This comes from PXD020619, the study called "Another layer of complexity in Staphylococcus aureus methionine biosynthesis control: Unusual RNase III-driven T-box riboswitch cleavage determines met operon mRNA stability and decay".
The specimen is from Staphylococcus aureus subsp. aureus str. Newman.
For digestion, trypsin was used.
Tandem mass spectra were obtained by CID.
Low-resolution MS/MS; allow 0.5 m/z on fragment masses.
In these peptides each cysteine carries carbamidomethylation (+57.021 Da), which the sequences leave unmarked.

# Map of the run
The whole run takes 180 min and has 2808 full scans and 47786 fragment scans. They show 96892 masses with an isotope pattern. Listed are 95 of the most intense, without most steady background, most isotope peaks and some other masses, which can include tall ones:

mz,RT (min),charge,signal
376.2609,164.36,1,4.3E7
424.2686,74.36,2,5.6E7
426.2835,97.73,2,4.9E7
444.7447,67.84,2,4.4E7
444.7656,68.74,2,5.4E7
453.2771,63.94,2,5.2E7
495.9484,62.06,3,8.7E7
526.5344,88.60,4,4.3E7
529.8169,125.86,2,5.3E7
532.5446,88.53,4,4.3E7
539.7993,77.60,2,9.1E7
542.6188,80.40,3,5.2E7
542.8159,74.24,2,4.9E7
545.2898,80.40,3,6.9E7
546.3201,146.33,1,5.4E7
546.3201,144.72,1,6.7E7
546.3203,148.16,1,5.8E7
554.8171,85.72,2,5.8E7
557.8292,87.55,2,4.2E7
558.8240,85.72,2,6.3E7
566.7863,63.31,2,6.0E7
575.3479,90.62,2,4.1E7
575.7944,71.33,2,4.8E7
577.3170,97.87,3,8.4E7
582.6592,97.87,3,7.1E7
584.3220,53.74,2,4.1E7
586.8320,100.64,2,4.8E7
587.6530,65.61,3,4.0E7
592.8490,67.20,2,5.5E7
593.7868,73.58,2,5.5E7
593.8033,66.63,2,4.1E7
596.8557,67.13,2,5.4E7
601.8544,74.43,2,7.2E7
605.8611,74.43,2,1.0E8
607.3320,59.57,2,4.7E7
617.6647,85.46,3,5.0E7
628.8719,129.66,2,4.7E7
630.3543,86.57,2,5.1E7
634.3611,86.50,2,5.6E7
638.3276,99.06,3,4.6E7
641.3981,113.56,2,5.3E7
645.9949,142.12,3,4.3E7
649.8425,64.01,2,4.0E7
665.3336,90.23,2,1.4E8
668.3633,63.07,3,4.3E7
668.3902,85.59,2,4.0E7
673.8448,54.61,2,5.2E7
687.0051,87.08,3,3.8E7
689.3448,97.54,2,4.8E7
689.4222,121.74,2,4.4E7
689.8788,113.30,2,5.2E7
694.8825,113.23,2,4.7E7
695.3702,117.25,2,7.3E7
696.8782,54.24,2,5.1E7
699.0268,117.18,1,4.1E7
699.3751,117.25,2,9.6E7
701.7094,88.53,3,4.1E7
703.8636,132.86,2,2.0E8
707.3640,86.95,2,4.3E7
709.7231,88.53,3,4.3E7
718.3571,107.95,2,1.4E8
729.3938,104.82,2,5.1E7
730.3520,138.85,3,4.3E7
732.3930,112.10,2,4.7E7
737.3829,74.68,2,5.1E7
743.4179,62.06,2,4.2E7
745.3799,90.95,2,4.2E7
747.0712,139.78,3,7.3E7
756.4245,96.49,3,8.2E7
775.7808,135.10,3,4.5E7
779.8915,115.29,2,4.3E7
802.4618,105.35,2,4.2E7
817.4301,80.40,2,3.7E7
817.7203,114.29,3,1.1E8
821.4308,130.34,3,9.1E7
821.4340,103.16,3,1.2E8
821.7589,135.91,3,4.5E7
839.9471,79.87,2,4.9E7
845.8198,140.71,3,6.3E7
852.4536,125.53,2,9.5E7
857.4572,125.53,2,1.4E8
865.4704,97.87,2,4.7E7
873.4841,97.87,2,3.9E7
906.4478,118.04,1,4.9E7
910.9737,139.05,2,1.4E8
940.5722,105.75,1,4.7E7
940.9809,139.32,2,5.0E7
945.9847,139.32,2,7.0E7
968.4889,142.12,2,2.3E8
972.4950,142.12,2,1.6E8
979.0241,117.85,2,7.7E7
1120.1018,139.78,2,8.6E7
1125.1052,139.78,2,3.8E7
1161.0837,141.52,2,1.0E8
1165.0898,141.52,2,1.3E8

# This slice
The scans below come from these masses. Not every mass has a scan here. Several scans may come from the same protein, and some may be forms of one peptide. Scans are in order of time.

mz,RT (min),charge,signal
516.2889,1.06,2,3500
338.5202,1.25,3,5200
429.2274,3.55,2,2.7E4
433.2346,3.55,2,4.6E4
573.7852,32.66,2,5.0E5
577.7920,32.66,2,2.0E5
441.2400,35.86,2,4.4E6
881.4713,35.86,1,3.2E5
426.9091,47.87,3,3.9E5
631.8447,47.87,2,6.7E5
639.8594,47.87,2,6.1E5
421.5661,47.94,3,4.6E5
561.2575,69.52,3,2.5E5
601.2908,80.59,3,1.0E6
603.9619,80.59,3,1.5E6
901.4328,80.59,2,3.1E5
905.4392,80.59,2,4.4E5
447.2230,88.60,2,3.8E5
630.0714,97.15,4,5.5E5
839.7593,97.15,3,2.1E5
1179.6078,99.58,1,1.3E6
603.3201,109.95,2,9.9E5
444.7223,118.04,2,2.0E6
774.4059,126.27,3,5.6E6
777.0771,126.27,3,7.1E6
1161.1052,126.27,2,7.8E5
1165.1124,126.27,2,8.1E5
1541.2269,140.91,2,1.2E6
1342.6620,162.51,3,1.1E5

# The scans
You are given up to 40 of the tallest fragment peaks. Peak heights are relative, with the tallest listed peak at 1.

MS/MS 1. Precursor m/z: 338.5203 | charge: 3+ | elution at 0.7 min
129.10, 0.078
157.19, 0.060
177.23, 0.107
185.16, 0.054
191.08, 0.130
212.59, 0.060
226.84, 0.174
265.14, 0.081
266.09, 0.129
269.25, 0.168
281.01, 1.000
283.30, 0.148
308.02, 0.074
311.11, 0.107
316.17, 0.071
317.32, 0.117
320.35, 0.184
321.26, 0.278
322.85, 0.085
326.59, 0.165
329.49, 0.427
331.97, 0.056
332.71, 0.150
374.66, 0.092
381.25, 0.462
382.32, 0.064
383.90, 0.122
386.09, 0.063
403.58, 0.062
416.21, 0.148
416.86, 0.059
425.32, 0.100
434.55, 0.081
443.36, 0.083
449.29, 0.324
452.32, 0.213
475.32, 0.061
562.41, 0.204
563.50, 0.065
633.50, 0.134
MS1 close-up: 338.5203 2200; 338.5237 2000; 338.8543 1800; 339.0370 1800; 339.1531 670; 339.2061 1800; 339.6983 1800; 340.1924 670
What it could be:
1) RSHALNSTK [almost certain, 99%]
Assignments: 381.25 b3, 449.29 y4, 452.32 b4, 562.41 y5, 226.84 b4 2+, 332.71 precursor-H2O 3+, 283.30 b5 2+, 633.50 y6, 191.08 b3 2+, 383.90 b7 2+, 317.32 y6 2+ or y3-H2O, 425.32 b8-H2O 2+, 434.55 b8 2+, 563.50 y5 M+1, 382.32 b3 M+1

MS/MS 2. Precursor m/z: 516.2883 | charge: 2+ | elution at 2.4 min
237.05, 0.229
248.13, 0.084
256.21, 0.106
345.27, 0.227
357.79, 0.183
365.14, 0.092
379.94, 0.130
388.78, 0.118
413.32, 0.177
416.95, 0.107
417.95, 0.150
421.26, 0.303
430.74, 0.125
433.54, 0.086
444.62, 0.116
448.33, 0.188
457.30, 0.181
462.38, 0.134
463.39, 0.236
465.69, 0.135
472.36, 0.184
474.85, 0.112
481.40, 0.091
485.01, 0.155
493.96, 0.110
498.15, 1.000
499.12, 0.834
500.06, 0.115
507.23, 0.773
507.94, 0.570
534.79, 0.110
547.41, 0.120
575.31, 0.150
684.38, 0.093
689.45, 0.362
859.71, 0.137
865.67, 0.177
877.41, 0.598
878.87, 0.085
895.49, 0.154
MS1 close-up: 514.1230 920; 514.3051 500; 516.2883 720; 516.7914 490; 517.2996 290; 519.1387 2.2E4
What it could be:
1) R(+10.01)SHALNSTK(+8.01) [highly likely, 95%]
Assignments: 507.23 precursor-H2O 2+, 877.41 b8, 689.45 b6, 237.05 b2-NH3, 457.30 y4, 865.67 y8, 575.31 b5, 462.38 b4, 256.21 y2, 433.54 y8 2+

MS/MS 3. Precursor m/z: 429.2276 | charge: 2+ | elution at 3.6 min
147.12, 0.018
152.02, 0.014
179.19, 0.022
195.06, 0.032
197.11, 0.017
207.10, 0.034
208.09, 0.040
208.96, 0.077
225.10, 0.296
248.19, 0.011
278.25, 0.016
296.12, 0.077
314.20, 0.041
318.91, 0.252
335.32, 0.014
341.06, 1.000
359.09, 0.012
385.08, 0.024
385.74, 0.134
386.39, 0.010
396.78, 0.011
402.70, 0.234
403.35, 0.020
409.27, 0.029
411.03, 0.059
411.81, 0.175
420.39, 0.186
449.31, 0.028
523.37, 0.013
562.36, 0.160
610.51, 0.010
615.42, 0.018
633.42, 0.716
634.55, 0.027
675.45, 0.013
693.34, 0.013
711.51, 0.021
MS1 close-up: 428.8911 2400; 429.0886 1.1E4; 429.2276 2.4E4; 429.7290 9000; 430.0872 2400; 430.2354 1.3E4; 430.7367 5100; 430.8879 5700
Relative to scan 1, this peptide measures about 156.10 Da lighter. The peaks in common include scan 1's y4, y5 and y6. Moved by the same mass: scan 1's b3 to 225.10 (b2 here), b4 to 296.12 (b3 here).
What it could be:
1) SHALNSTK [almost certain, 99%]
Assignments: 633.42 y6, 225.10 b2, 420.39 precursor-H2O 2+, 562.36 y5, 385.74 y7 2+, 296.12 b3, 208.09 b2-NH3, 207.10 b2-H2O, 409.27 b4, 449.31 y4, 634.55 y6 M+1, 711.51 b7, 147.12 y1, 248.19 y2

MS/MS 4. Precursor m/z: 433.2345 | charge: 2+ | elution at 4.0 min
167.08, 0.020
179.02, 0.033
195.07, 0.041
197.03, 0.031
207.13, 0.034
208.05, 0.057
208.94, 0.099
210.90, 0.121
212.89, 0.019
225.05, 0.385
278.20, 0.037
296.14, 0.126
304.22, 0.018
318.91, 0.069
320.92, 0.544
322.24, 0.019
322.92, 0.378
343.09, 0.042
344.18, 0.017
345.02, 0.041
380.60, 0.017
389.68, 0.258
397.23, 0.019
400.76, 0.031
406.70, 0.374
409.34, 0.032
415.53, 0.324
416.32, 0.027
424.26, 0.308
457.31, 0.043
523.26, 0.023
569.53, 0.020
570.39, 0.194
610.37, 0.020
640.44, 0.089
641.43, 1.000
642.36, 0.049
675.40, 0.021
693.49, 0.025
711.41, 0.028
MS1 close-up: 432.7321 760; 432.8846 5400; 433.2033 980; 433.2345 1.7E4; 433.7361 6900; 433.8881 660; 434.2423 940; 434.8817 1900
Compared with scan 3, the neutral mass is about 8.01 Da heavier. Shared peaks include scan 3's b2, b3, b4 and b7. Moved by the same mass, divided by the ion's charge: scan 3's y4 to 457.31, y5 to 570.39, y6 to 641.43, y7 2+ to 389.68.
What it could be:
1) SHALNSTK(+8.01) [almost certain, 99%]
Assignments: 641.43 y6, 225.05 b2, 424.26 precursor-H2O 2+, 389.68 y7 2+, 570.39 y5, 296.14 b3, 642.36 y6 M+1, 457.31 y4, 278.20 b3-H2O, 207.13 b2-H2O, 409.34 b4, 711.41 b7, 693.49 b7-H2O, 523.26 b5, 610.37 b6

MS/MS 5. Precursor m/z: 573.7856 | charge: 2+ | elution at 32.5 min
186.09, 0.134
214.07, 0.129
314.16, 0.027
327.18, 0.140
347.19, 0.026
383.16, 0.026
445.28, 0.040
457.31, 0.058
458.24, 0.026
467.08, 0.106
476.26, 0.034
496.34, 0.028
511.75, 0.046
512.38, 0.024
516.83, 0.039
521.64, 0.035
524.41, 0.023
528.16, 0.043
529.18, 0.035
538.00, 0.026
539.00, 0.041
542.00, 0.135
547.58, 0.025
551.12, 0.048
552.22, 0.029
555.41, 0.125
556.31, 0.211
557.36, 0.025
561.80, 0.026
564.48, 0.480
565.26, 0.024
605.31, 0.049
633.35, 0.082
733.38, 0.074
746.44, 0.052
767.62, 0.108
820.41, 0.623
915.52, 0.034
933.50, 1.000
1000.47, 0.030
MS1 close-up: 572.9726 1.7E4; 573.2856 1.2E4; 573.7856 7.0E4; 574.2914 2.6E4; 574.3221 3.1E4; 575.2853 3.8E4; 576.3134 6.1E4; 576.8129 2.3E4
What it could be:
1) NVISQEEAEK [almost certain, 99%]
Assignments: 933.50 y8, 820.41 y7, 564.48 precursor-H2O 2+, 327.18 b3, 186.09 a2, 214.07 b2, 467.08 y8 2+, 733.38 y6, 605.31 y5, 516.83 y9 2+, 915.52 y8-H2O, 476.26 y4, 1000.47 b9, 347.19 y3, 524.41 b5-H2O

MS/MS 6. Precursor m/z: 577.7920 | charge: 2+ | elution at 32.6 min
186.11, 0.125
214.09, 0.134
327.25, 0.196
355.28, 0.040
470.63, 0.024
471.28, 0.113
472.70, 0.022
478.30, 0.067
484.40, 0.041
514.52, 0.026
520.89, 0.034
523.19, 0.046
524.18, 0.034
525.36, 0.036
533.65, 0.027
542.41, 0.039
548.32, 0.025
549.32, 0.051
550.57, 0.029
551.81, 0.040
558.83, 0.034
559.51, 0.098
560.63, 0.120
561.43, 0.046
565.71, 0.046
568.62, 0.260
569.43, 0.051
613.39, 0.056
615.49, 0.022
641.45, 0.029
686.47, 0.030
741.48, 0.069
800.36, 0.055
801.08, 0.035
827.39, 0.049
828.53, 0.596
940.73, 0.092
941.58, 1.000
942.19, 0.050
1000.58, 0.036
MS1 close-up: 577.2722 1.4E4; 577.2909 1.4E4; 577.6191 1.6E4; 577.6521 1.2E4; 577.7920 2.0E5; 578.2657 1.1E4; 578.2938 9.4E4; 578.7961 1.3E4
Compared with scan 5, this peptide measures about 8.01 Da heavier. Shared peaks include scan 5's b2, b3 and b9. Shifted by that mass: scan 5's y3 to 355.28, y4 to 484.40, y5 to 613.39, y6 to 741.48, y7 to 828.53.
What it could be:
1) NVISQEEAEK(+8.01) [almost certain, 99%]
Assignments: 941.58 y8, 828.53 y7, 568.62 precursor-H2O 2+, 327.25 b3, 214.09 b2, 186.11 a2, 471.28 y8 2+, 741.48 y6, 613.39 y5, 800.36 b7, 484.40 y4, 355.28 y3, 542.41 b5, 1000.58 b9, 525.36 b5-NH3, 520.89 y9 2+

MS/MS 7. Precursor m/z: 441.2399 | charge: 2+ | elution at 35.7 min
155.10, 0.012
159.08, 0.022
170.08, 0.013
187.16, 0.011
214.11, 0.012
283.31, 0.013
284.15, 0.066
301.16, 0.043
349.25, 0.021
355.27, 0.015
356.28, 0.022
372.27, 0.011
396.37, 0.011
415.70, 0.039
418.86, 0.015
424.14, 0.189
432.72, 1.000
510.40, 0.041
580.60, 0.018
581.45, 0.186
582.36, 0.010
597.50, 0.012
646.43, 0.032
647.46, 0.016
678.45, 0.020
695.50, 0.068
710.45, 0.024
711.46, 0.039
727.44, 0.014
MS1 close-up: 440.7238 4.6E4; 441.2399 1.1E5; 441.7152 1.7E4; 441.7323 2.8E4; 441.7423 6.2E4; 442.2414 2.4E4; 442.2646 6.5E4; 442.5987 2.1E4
What it could be:
1) WNANLQK(+8.01) [almost certain, 99%]
Assignments: 432.72 precursor-H2O 2+, 581.45 y5, 695.50 y6, 284.15 b2-NH3, 301.16 b2, 510.40 y4, 710.45 b6-NH3, 727.44 b6, 396.37 y3

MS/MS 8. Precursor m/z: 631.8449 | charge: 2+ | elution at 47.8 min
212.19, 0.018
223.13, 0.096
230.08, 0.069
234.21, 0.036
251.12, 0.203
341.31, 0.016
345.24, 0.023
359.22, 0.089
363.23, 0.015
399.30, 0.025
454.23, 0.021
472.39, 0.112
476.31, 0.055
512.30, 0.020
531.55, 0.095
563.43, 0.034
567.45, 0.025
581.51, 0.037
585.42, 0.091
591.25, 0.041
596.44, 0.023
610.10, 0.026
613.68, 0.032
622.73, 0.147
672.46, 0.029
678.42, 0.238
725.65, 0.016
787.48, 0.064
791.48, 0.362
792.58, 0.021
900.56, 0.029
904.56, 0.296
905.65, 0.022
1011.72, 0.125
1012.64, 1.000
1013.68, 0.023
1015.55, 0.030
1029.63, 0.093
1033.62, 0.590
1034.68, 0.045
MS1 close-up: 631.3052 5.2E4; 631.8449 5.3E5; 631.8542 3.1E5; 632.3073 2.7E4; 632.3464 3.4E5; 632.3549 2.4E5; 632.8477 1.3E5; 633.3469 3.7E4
What it could be:
1) TKEIISDIESK [almost certain, 99%]
Assignments: 1012.64 b9-NH3, 1033.62 y9, 791.48 y7, 904.56 y8, 678.42 y6, 622.73 precursor-H2O 2+, 1011.72 b9-H2O, 472.39 b4, 1029.63 b9, 585.42 b5, 359.22 b3, 230.08 b2, 787.48 b7, 476.31 y4, 1034.68 y9 M+1, 591.25 y5, 581.51 y10 2+, 234.21 y2, 1015.55 y9-H2O, 672.46 b6, 900.56 b8, 567.45 b5-H2O, 1013.68 b9-NH3 M+1, 345.24 y3-H2O, 905.65 y8 M+1, 454.23 b4-H2O, 792.58 y7 M+1, 212.19 b2-H2O, 341.31 b3-H2O, 363.23 y3

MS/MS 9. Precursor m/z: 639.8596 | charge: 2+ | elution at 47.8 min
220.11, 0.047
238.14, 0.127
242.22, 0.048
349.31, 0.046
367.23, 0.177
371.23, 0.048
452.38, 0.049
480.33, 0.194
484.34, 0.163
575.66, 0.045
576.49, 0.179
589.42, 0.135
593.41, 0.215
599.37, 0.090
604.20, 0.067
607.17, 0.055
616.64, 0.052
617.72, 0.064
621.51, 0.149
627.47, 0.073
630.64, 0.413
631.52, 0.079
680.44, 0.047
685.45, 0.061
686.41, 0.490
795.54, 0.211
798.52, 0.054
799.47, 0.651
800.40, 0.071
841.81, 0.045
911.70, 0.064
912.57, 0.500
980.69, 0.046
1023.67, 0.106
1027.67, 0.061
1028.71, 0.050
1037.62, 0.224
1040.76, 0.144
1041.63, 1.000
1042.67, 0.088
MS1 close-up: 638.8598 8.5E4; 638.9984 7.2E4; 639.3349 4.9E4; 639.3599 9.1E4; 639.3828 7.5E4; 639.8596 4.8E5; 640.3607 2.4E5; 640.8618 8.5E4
What it could be:
1) TK(+8.01)EIISDIESK(+8.01) [almost certain, 99%]
Assignments: 1041.63 y9, 799.47 y7, 912.57 y8, 686.41 y6, 630.64 precursor-H2O 2+, 1037.62 b9, 593.41 b5, 795.54 b7, 480.33 b4, 576.49 b5-NH3, 367.23 b3, 484.34 y4, 589.42 y10 2+, 238.14 b2, 1023.67 y9-H2O, 599.37 y5, 1042.67 y9 M+1, 800.40 y7 M+1, 452.38 a4, 371.23 y3, 242.22 y2, 220.11 b2-H2O, 680.44 b6, 349.31 b3-H2O

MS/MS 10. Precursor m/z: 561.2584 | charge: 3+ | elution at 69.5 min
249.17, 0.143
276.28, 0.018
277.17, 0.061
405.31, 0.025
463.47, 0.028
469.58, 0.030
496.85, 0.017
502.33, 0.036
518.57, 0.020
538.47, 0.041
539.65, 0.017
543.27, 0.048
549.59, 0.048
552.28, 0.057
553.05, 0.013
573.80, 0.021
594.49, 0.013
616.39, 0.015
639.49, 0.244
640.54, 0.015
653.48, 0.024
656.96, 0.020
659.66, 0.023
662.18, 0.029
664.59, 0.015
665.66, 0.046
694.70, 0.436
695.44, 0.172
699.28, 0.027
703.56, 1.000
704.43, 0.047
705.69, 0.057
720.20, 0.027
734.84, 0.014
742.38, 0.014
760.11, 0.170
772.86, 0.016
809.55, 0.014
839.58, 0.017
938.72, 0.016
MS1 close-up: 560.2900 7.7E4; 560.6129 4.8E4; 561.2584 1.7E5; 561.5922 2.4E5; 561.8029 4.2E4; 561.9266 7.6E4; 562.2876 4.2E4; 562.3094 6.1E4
What it could be:
1) YLQMAHEFCPYSK(+8.01) [almost certain, 99%]
Assignments: 703.56 y11 2+, 694.70 y11-H2O 2+ or y11-NH3 2+, 639.49 y10 2+ or b10 2+, 760.11 y12 2+, 249.17 a2, 277.17 b2, 538.47 y8 2+, 502.33 y4, 573.80 y9 2+

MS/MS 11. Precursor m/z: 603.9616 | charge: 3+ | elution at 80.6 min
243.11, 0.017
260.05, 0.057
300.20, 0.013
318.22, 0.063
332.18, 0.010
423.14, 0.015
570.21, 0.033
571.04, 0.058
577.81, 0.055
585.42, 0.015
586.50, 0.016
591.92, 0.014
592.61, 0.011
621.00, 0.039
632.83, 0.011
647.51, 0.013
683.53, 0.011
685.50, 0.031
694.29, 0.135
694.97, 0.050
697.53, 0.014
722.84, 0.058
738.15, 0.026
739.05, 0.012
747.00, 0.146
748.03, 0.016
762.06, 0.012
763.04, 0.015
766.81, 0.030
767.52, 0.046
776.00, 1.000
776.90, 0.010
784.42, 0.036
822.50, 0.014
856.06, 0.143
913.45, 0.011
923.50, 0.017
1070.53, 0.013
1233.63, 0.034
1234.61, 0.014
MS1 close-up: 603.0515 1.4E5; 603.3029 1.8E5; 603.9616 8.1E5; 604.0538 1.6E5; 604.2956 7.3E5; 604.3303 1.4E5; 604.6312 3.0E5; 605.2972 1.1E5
What it could be:
1) VCYFTANGITHIDYK(+8.01) [almost certain, 99%]
Assignments: 776.00 y13 2+, 747.00 b13 2+, 856.06 y14 2+, 694.29 y12 2+, 318.22 y2, 571.04 y14 3+, 260.05 b2, 621.00 y11 2+, 784.42 y6, 570.21 b4, 685.50 y12-H2O 2+, 766.81 y13-H2O 2+

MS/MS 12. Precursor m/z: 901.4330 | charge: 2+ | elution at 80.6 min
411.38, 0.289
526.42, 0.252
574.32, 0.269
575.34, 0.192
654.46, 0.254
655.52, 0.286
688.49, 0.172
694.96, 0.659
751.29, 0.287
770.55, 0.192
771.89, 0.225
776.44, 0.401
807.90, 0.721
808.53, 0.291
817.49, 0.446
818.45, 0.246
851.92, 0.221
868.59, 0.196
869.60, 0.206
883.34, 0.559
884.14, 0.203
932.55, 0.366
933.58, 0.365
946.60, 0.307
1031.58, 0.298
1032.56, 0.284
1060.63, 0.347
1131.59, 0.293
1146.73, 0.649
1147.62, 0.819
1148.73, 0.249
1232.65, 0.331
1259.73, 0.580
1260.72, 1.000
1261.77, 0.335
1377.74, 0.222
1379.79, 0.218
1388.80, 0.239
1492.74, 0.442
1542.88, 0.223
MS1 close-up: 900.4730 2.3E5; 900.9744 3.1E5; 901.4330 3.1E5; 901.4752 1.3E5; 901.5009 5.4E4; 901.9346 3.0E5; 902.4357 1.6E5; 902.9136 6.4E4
Compared with scan 11, the neutral mass is about 8.01 Da lighter. Moved by the same mass, divided by the ion's charge: that scan's y6 to 776.44, y13 2+ to 771.89, y14 2+ to 851.92.
What it could be:
1) VCYFTANGITHIDYK [almost certain, 99%]
Assignments: 1492.74 b13, 776.44 y6, 1060.63 y9, 1232.65 y11, 946.60 y8, 1131.59 y10, 771.89 y13 2+, 1542.88 y13, 1377.74 b12, 851.92 y14 2+, 1379.79 y12

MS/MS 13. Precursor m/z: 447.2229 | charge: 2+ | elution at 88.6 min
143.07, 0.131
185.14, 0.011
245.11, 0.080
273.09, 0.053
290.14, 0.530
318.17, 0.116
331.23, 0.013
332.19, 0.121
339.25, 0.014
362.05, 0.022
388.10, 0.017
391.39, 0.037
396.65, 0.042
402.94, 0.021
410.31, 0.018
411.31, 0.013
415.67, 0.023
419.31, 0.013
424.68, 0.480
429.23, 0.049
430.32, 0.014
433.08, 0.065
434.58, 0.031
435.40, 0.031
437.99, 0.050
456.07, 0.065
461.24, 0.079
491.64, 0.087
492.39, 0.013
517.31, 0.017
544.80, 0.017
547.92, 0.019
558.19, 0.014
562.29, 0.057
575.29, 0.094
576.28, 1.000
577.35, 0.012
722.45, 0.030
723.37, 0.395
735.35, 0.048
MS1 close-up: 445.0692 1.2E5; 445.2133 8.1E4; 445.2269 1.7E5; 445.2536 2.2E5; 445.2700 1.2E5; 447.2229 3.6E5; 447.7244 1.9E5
What it could be: unidentified

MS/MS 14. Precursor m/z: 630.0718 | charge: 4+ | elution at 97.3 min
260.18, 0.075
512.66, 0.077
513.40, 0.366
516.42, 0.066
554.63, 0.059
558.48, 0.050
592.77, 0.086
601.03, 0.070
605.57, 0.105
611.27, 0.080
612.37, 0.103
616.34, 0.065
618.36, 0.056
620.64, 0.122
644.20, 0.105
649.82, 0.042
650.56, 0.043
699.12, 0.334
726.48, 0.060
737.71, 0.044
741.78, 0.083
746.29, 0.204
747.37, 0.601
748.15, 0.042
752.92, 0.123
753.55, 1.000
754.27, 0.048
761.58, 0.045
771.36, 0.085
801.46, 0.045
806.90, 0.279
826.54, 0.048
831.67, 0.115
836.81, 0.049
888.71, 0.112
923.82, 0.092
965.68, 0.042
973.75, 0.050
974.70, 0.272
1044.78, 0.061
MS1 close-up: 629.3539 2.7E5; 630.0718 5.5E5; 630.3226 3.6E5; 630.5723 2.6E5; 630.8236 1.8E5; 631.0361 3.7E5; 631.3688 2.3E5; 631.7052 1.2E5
Compared with scan 11, the neutral mass is about 707.40 Da heavier. The peaks in common include scan 11's b2. Moved by the same mass, divided by the ion's charge: scan 11's y11 2+ to 974.70 (y17 2+ here), y14 3+ to 806.90 (y20 3+ here).
What it could be:
1) VCYFTANGITHIDYK(+8.01)DTELLK(+8.01) [almost certain, 99%]
Assignments: 753.55 y19 3+, 513.40 y8 2+, 699.12 y18 3+, 806.90 y20 3+, 974.70 y17 2+, 746.29 y12 2+, 831.67 y14 2+, 888.71 y15 2+, 644.20 y17-H2O 3+, 923.82 y16 2+, 592.77 y15 3+, 611.27 y5, 260.18 b2, 726.48 y6, 618.36 y10-H2O 2+, 965.68 y17-H2O 2+

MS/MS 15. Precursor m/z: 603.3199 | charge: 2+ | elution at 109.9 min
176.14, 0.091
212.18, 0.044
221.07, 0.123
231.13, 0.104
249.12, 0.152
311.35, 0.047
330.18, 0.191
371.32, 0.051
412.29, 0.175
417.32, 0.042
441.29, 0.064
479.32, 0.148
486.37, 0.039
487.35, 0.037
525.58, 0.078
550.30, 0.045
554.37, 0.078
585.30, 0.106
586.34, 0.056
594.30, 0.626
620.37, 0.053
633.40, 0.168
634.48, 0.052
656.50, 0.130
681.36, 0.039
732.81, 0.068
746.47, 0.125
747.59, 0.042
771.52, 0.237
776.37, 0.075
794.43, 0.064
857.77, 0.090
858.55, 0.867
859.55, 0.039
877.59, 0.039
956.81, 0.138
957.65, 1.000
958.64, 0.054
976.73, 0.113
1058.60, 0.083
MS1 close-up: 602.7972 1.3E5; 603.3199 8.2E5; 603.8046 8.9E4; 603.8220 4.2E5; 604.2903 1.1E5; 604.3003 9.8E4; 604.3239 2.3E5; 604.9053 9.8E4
What it could be:
1) FTVSDMLTVGK(+8.01) [almost certain, 99%]
Assignments: 957.65 y9, 858.55 y8, 594.30 precursor-H2O 2+, 771.52 y7, 330.18 b3-H2O, 412.29 y4, 249.12 b2, 479.32 y9 2+, 656.50 y6, 231.13 b2-H2O, 1058.60 y10, 525.58 y5, 776.37 b7-H2O, 794.43 b7, 958.64 y9 M+1, 311.35 y3, 550.30 b5, 212.18 y2, 417.32 b4-H2O, 859.55 y8 M+1, 681.36 b6, 877.59 b8-H2O

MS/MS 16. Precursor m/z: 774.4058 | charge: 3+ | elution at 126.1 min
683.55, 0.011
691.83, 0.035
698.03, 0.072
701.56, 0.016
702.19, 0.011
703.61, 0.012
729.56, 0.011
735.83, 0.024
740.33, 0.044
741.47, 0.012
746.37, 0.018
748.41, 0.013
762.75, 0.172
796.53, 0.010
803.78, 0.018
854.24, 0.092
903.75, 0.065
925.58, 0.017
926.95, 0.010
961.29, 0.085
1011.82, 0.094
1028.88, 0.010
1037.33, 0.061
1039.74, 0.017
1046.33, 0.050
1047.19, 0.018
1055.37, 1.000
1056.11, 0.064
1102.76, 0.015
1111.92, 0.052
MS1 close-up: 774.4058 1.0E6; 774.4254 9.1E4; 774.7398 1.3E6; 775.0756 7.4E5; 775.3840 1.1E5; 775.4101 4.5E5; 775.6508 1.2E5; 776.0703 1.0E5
What it could be:
1) VLSTDVTNSHDINELYLFLK [almost certain, 99%]
Assignments: 1055.37 y18 2+, 1011.82 y17 2+, 854.24 y14 2+, 961.29 y16 2+, 903.75 y15 2+, 1111.92 y19 2+

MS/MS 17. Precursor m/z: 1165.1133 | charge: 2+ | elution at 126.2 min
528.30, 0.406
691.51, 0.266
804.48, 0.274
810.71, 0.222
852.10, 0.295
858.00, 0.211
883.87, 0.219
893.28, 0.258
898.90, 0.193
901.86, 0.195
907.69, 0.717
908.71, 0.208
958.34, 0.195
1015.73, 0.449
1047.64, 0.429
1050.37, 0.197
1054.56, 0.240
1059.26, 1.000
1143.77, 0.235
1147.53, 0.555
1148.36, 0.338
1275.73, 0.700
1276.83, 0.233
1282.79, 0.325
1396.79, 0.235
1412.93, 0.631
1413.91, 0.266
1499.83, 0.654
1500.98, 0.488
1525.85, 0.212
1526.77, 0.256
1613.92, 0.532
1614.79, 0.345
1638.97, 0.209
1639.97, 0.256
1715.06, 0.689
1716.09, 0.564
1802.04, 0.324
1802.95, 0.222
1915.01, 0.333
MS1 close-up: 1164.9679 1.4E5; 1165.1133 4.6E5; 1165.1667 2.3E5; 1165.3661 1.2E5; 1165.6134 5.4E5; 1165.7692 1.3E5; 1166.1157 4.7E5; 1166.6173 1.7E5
Compared with scan 16, the neutral mass is about 8.02 Da heavier. Shifted by that mass, divided by the ion's charge: scan 16's y14 2+ to 858.00, y15 2+ to 907.69, y17 2+ to 1015.73, y18 2+ to 1059.26.
What it could be:
1) VLSTDVTNSHDINELYLFLK(+8.01) [almost certain, 99%]
Assignments: 1059.26 y18 2+, 907.69 y15 2+, 1275.73 y10, 1715.06 y14, 1499.83 y12, 1412.93 y11, 1716.09 y14 M+1, 1613.92 y13, 1500.98 y12 M+1, 1015.73 y17 2+, 1047.64 y8, 528.30 y4, 1614.79 y13 M+1, 1915.01 b17, 1282.79 b12, 1802.04 b16, 804.48 y6, 691.51 y5, 1413.91 y11 M+1, 1639.97 b15 M+1, 1054.56 b10, 1143.77 y9-NH3, 1396.79 b13, 1276.83 y10 M+1, 1802.95 b16 M+1, 1525.85 b14, 858.00 y14 2+, 1638.97 b15, 1050.37 y18-H2O 2+, 901.86 b16 2+, 958.34 b17 2+

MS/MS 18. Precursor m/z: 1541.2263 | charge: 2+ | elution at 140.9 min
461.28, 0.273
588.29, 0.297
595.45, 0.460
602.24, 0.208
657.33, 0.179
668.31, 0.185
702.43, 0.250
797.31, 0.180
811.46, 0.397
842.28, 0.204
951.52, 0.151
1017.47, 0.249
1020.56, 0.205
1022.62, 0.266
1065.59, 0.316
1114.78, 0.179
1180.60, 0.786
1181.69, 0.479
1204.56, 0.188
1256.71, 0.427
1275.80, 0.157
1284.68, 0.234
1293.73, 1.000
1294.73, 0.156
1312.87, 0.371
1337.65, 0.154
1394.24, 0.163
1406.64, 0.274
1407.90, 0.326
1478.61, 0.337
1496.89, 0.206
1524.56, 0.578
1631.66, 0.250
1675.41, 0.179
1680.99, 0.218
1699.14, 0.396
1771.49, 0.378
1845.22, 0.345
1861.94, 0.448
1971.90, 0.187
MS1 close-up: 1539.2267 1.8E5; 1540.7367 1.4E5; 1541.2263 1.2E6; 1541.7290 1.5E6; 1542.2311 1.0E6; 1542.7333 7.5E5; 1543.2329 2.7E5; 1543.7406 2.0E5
What it could be:
1) QYDVINETEEYYQIIDNSGLVGGYYK(+8.01) [about even, 60%]
2) none of these [about even, 40%]
Assignments: 1293.73 y12, 1180.60 y11, 1181.69 y11 M+1, 595.45 y5, 1065.59 y10, 1406.64 y13, 602.24 b5-NH3, 1204.56 b10-NH3, 1971.90 y17-H2O, 1294.73 y12 M+1, 951.52 y9

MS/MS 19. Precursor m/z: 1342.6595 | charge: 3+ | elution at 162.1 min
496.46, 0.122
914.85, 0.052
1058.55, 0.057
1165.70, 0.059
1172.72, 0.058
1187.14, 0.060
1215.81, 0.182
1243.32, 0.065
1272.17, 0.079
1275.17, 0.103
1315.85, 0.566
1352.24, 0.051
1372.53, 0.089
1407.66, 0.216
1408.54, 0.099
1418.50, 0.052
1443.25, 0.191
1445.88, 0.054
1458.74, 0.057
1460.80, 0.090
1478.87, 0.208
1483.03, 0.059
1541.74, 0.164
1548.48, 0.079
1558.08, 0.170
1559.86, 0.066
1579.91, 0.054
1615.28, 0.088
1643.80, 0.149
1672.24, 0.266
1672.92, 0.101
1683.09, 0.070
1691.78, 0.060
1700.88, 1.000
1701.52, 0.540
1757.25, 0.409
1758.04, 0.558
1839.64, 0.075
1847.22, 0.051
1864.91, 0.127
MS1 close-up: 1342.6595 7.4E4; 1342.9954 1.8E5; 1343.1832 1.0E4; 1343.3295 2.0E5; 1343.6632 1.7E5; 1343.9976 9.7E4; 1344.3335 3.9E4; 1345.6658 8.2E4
What it could be: no reliable match

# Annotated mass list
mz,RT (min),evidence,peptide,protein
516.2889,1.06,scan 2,R(+10.01)SHALNSTK(+8.01),rpmB
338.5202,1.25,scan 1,RSHALNSTK,rpmB
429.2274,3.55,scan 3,SHALNSTK,rpmB
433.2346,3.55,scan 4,SHALNSTK(+8.01),rpmB
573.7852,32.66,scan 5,NVISQEEAEK,SAV0828
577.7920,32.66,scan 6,NVISQEEAEK(+8.01),SAV0828
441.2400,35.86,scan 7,WNANLQK(+8.01),rpmB
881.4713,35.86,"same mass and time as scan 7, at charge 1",WNANLQK(+8.01),rpmB
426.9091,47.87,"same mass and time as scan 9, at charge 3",TK(+8.01)EIISDIESK(+8.01),Uncharacterized protein (A0A0H3K9B0)
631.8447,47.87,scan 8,TKEIISDIESK,Uncharacterized protein (A0A0H3K9B0)
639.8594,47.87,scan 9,TK(+8.01)EIISDIESK(+8.01),Uncharacterized protein (A0A0H3K9B0)
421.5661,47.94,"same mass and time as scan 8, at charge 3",TKEIISDIESK,Uncharacterized protein (A0A0H3K9B0)
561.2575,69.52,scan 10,YLQMAHEFCPYSK(+8.01),SAV0828
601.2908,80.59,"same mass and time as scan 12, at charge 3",VCYFTANGITHIDYK,rpsR
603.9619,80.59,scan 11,VCYFTANGITHIDYK(+8.01),rpsR
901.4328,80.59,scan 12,VCYFTANGITHIDYK,rpsR
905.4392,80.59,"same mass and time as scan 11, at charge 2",VCYFTANGITHIDYK(+8.01),rpsR
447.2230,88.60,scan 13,unlabelled,-
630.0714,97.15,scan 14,VCYFTANGITHIDYK(+8.01)DTELLK(+8.01),rpsR
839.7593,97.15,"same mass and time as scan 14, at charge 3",VCYFTANGITHIDYK(+8.01)DTELLK(+8.01),rpsR
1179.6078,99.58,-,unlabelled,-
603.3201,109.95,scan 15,FTVSDMLTVGK(+8.01),Uncharacterized protein (A0A0H3K8I5)
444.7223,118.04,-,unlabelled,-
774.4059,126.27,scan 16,VLSTDVTNSHDINELYLFLK,Uncharacterized protein (A0A0H3KIY0)
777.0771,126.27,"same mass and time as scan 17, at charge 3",VLSTDVTNSHDINELYLFLK(+8.01),Uncharacterized protein (A0A0H3KIY0)
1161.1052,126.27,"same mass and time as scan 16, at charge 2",VLSTDVTNSHDINELYLFLK,Uncharacterized protein (A0A0H3KIY0)
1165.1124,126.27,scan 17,VLSTDVTNSHDINELYLFLK(+8.01),Uncharacterized protein (A0A0H3KIY0)
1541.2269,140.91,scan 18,QYDVINETEEYYQIIDNSGLVGGYYK(+8.01) (uncertain),"Uncharacterized protein (A0A0H3K8I5), if the peptide is right"
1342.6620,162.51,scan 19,unlabelled,-

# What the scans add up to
- Scans 1, 2, 3, 4 and 7: 3 peptides of Large ribosomal subunit protein bL28 (rpmB, A6QGC4). These scans cover residues 18-26 and 29-35 of its 62 residues.
- Scans 5, 6 and 10: 2 peptides of Organic hydroperoxide resistance protein-like (SAV0828, Q99VH8). These scans cover residues 102-124 of its 140 residues.
- Scans 11, 12 and 14: 2 peptides of Small ribosomal subunit protein bS18 (rpsR, A6QE49). These scans cover residues 15-35 of its 80 residues.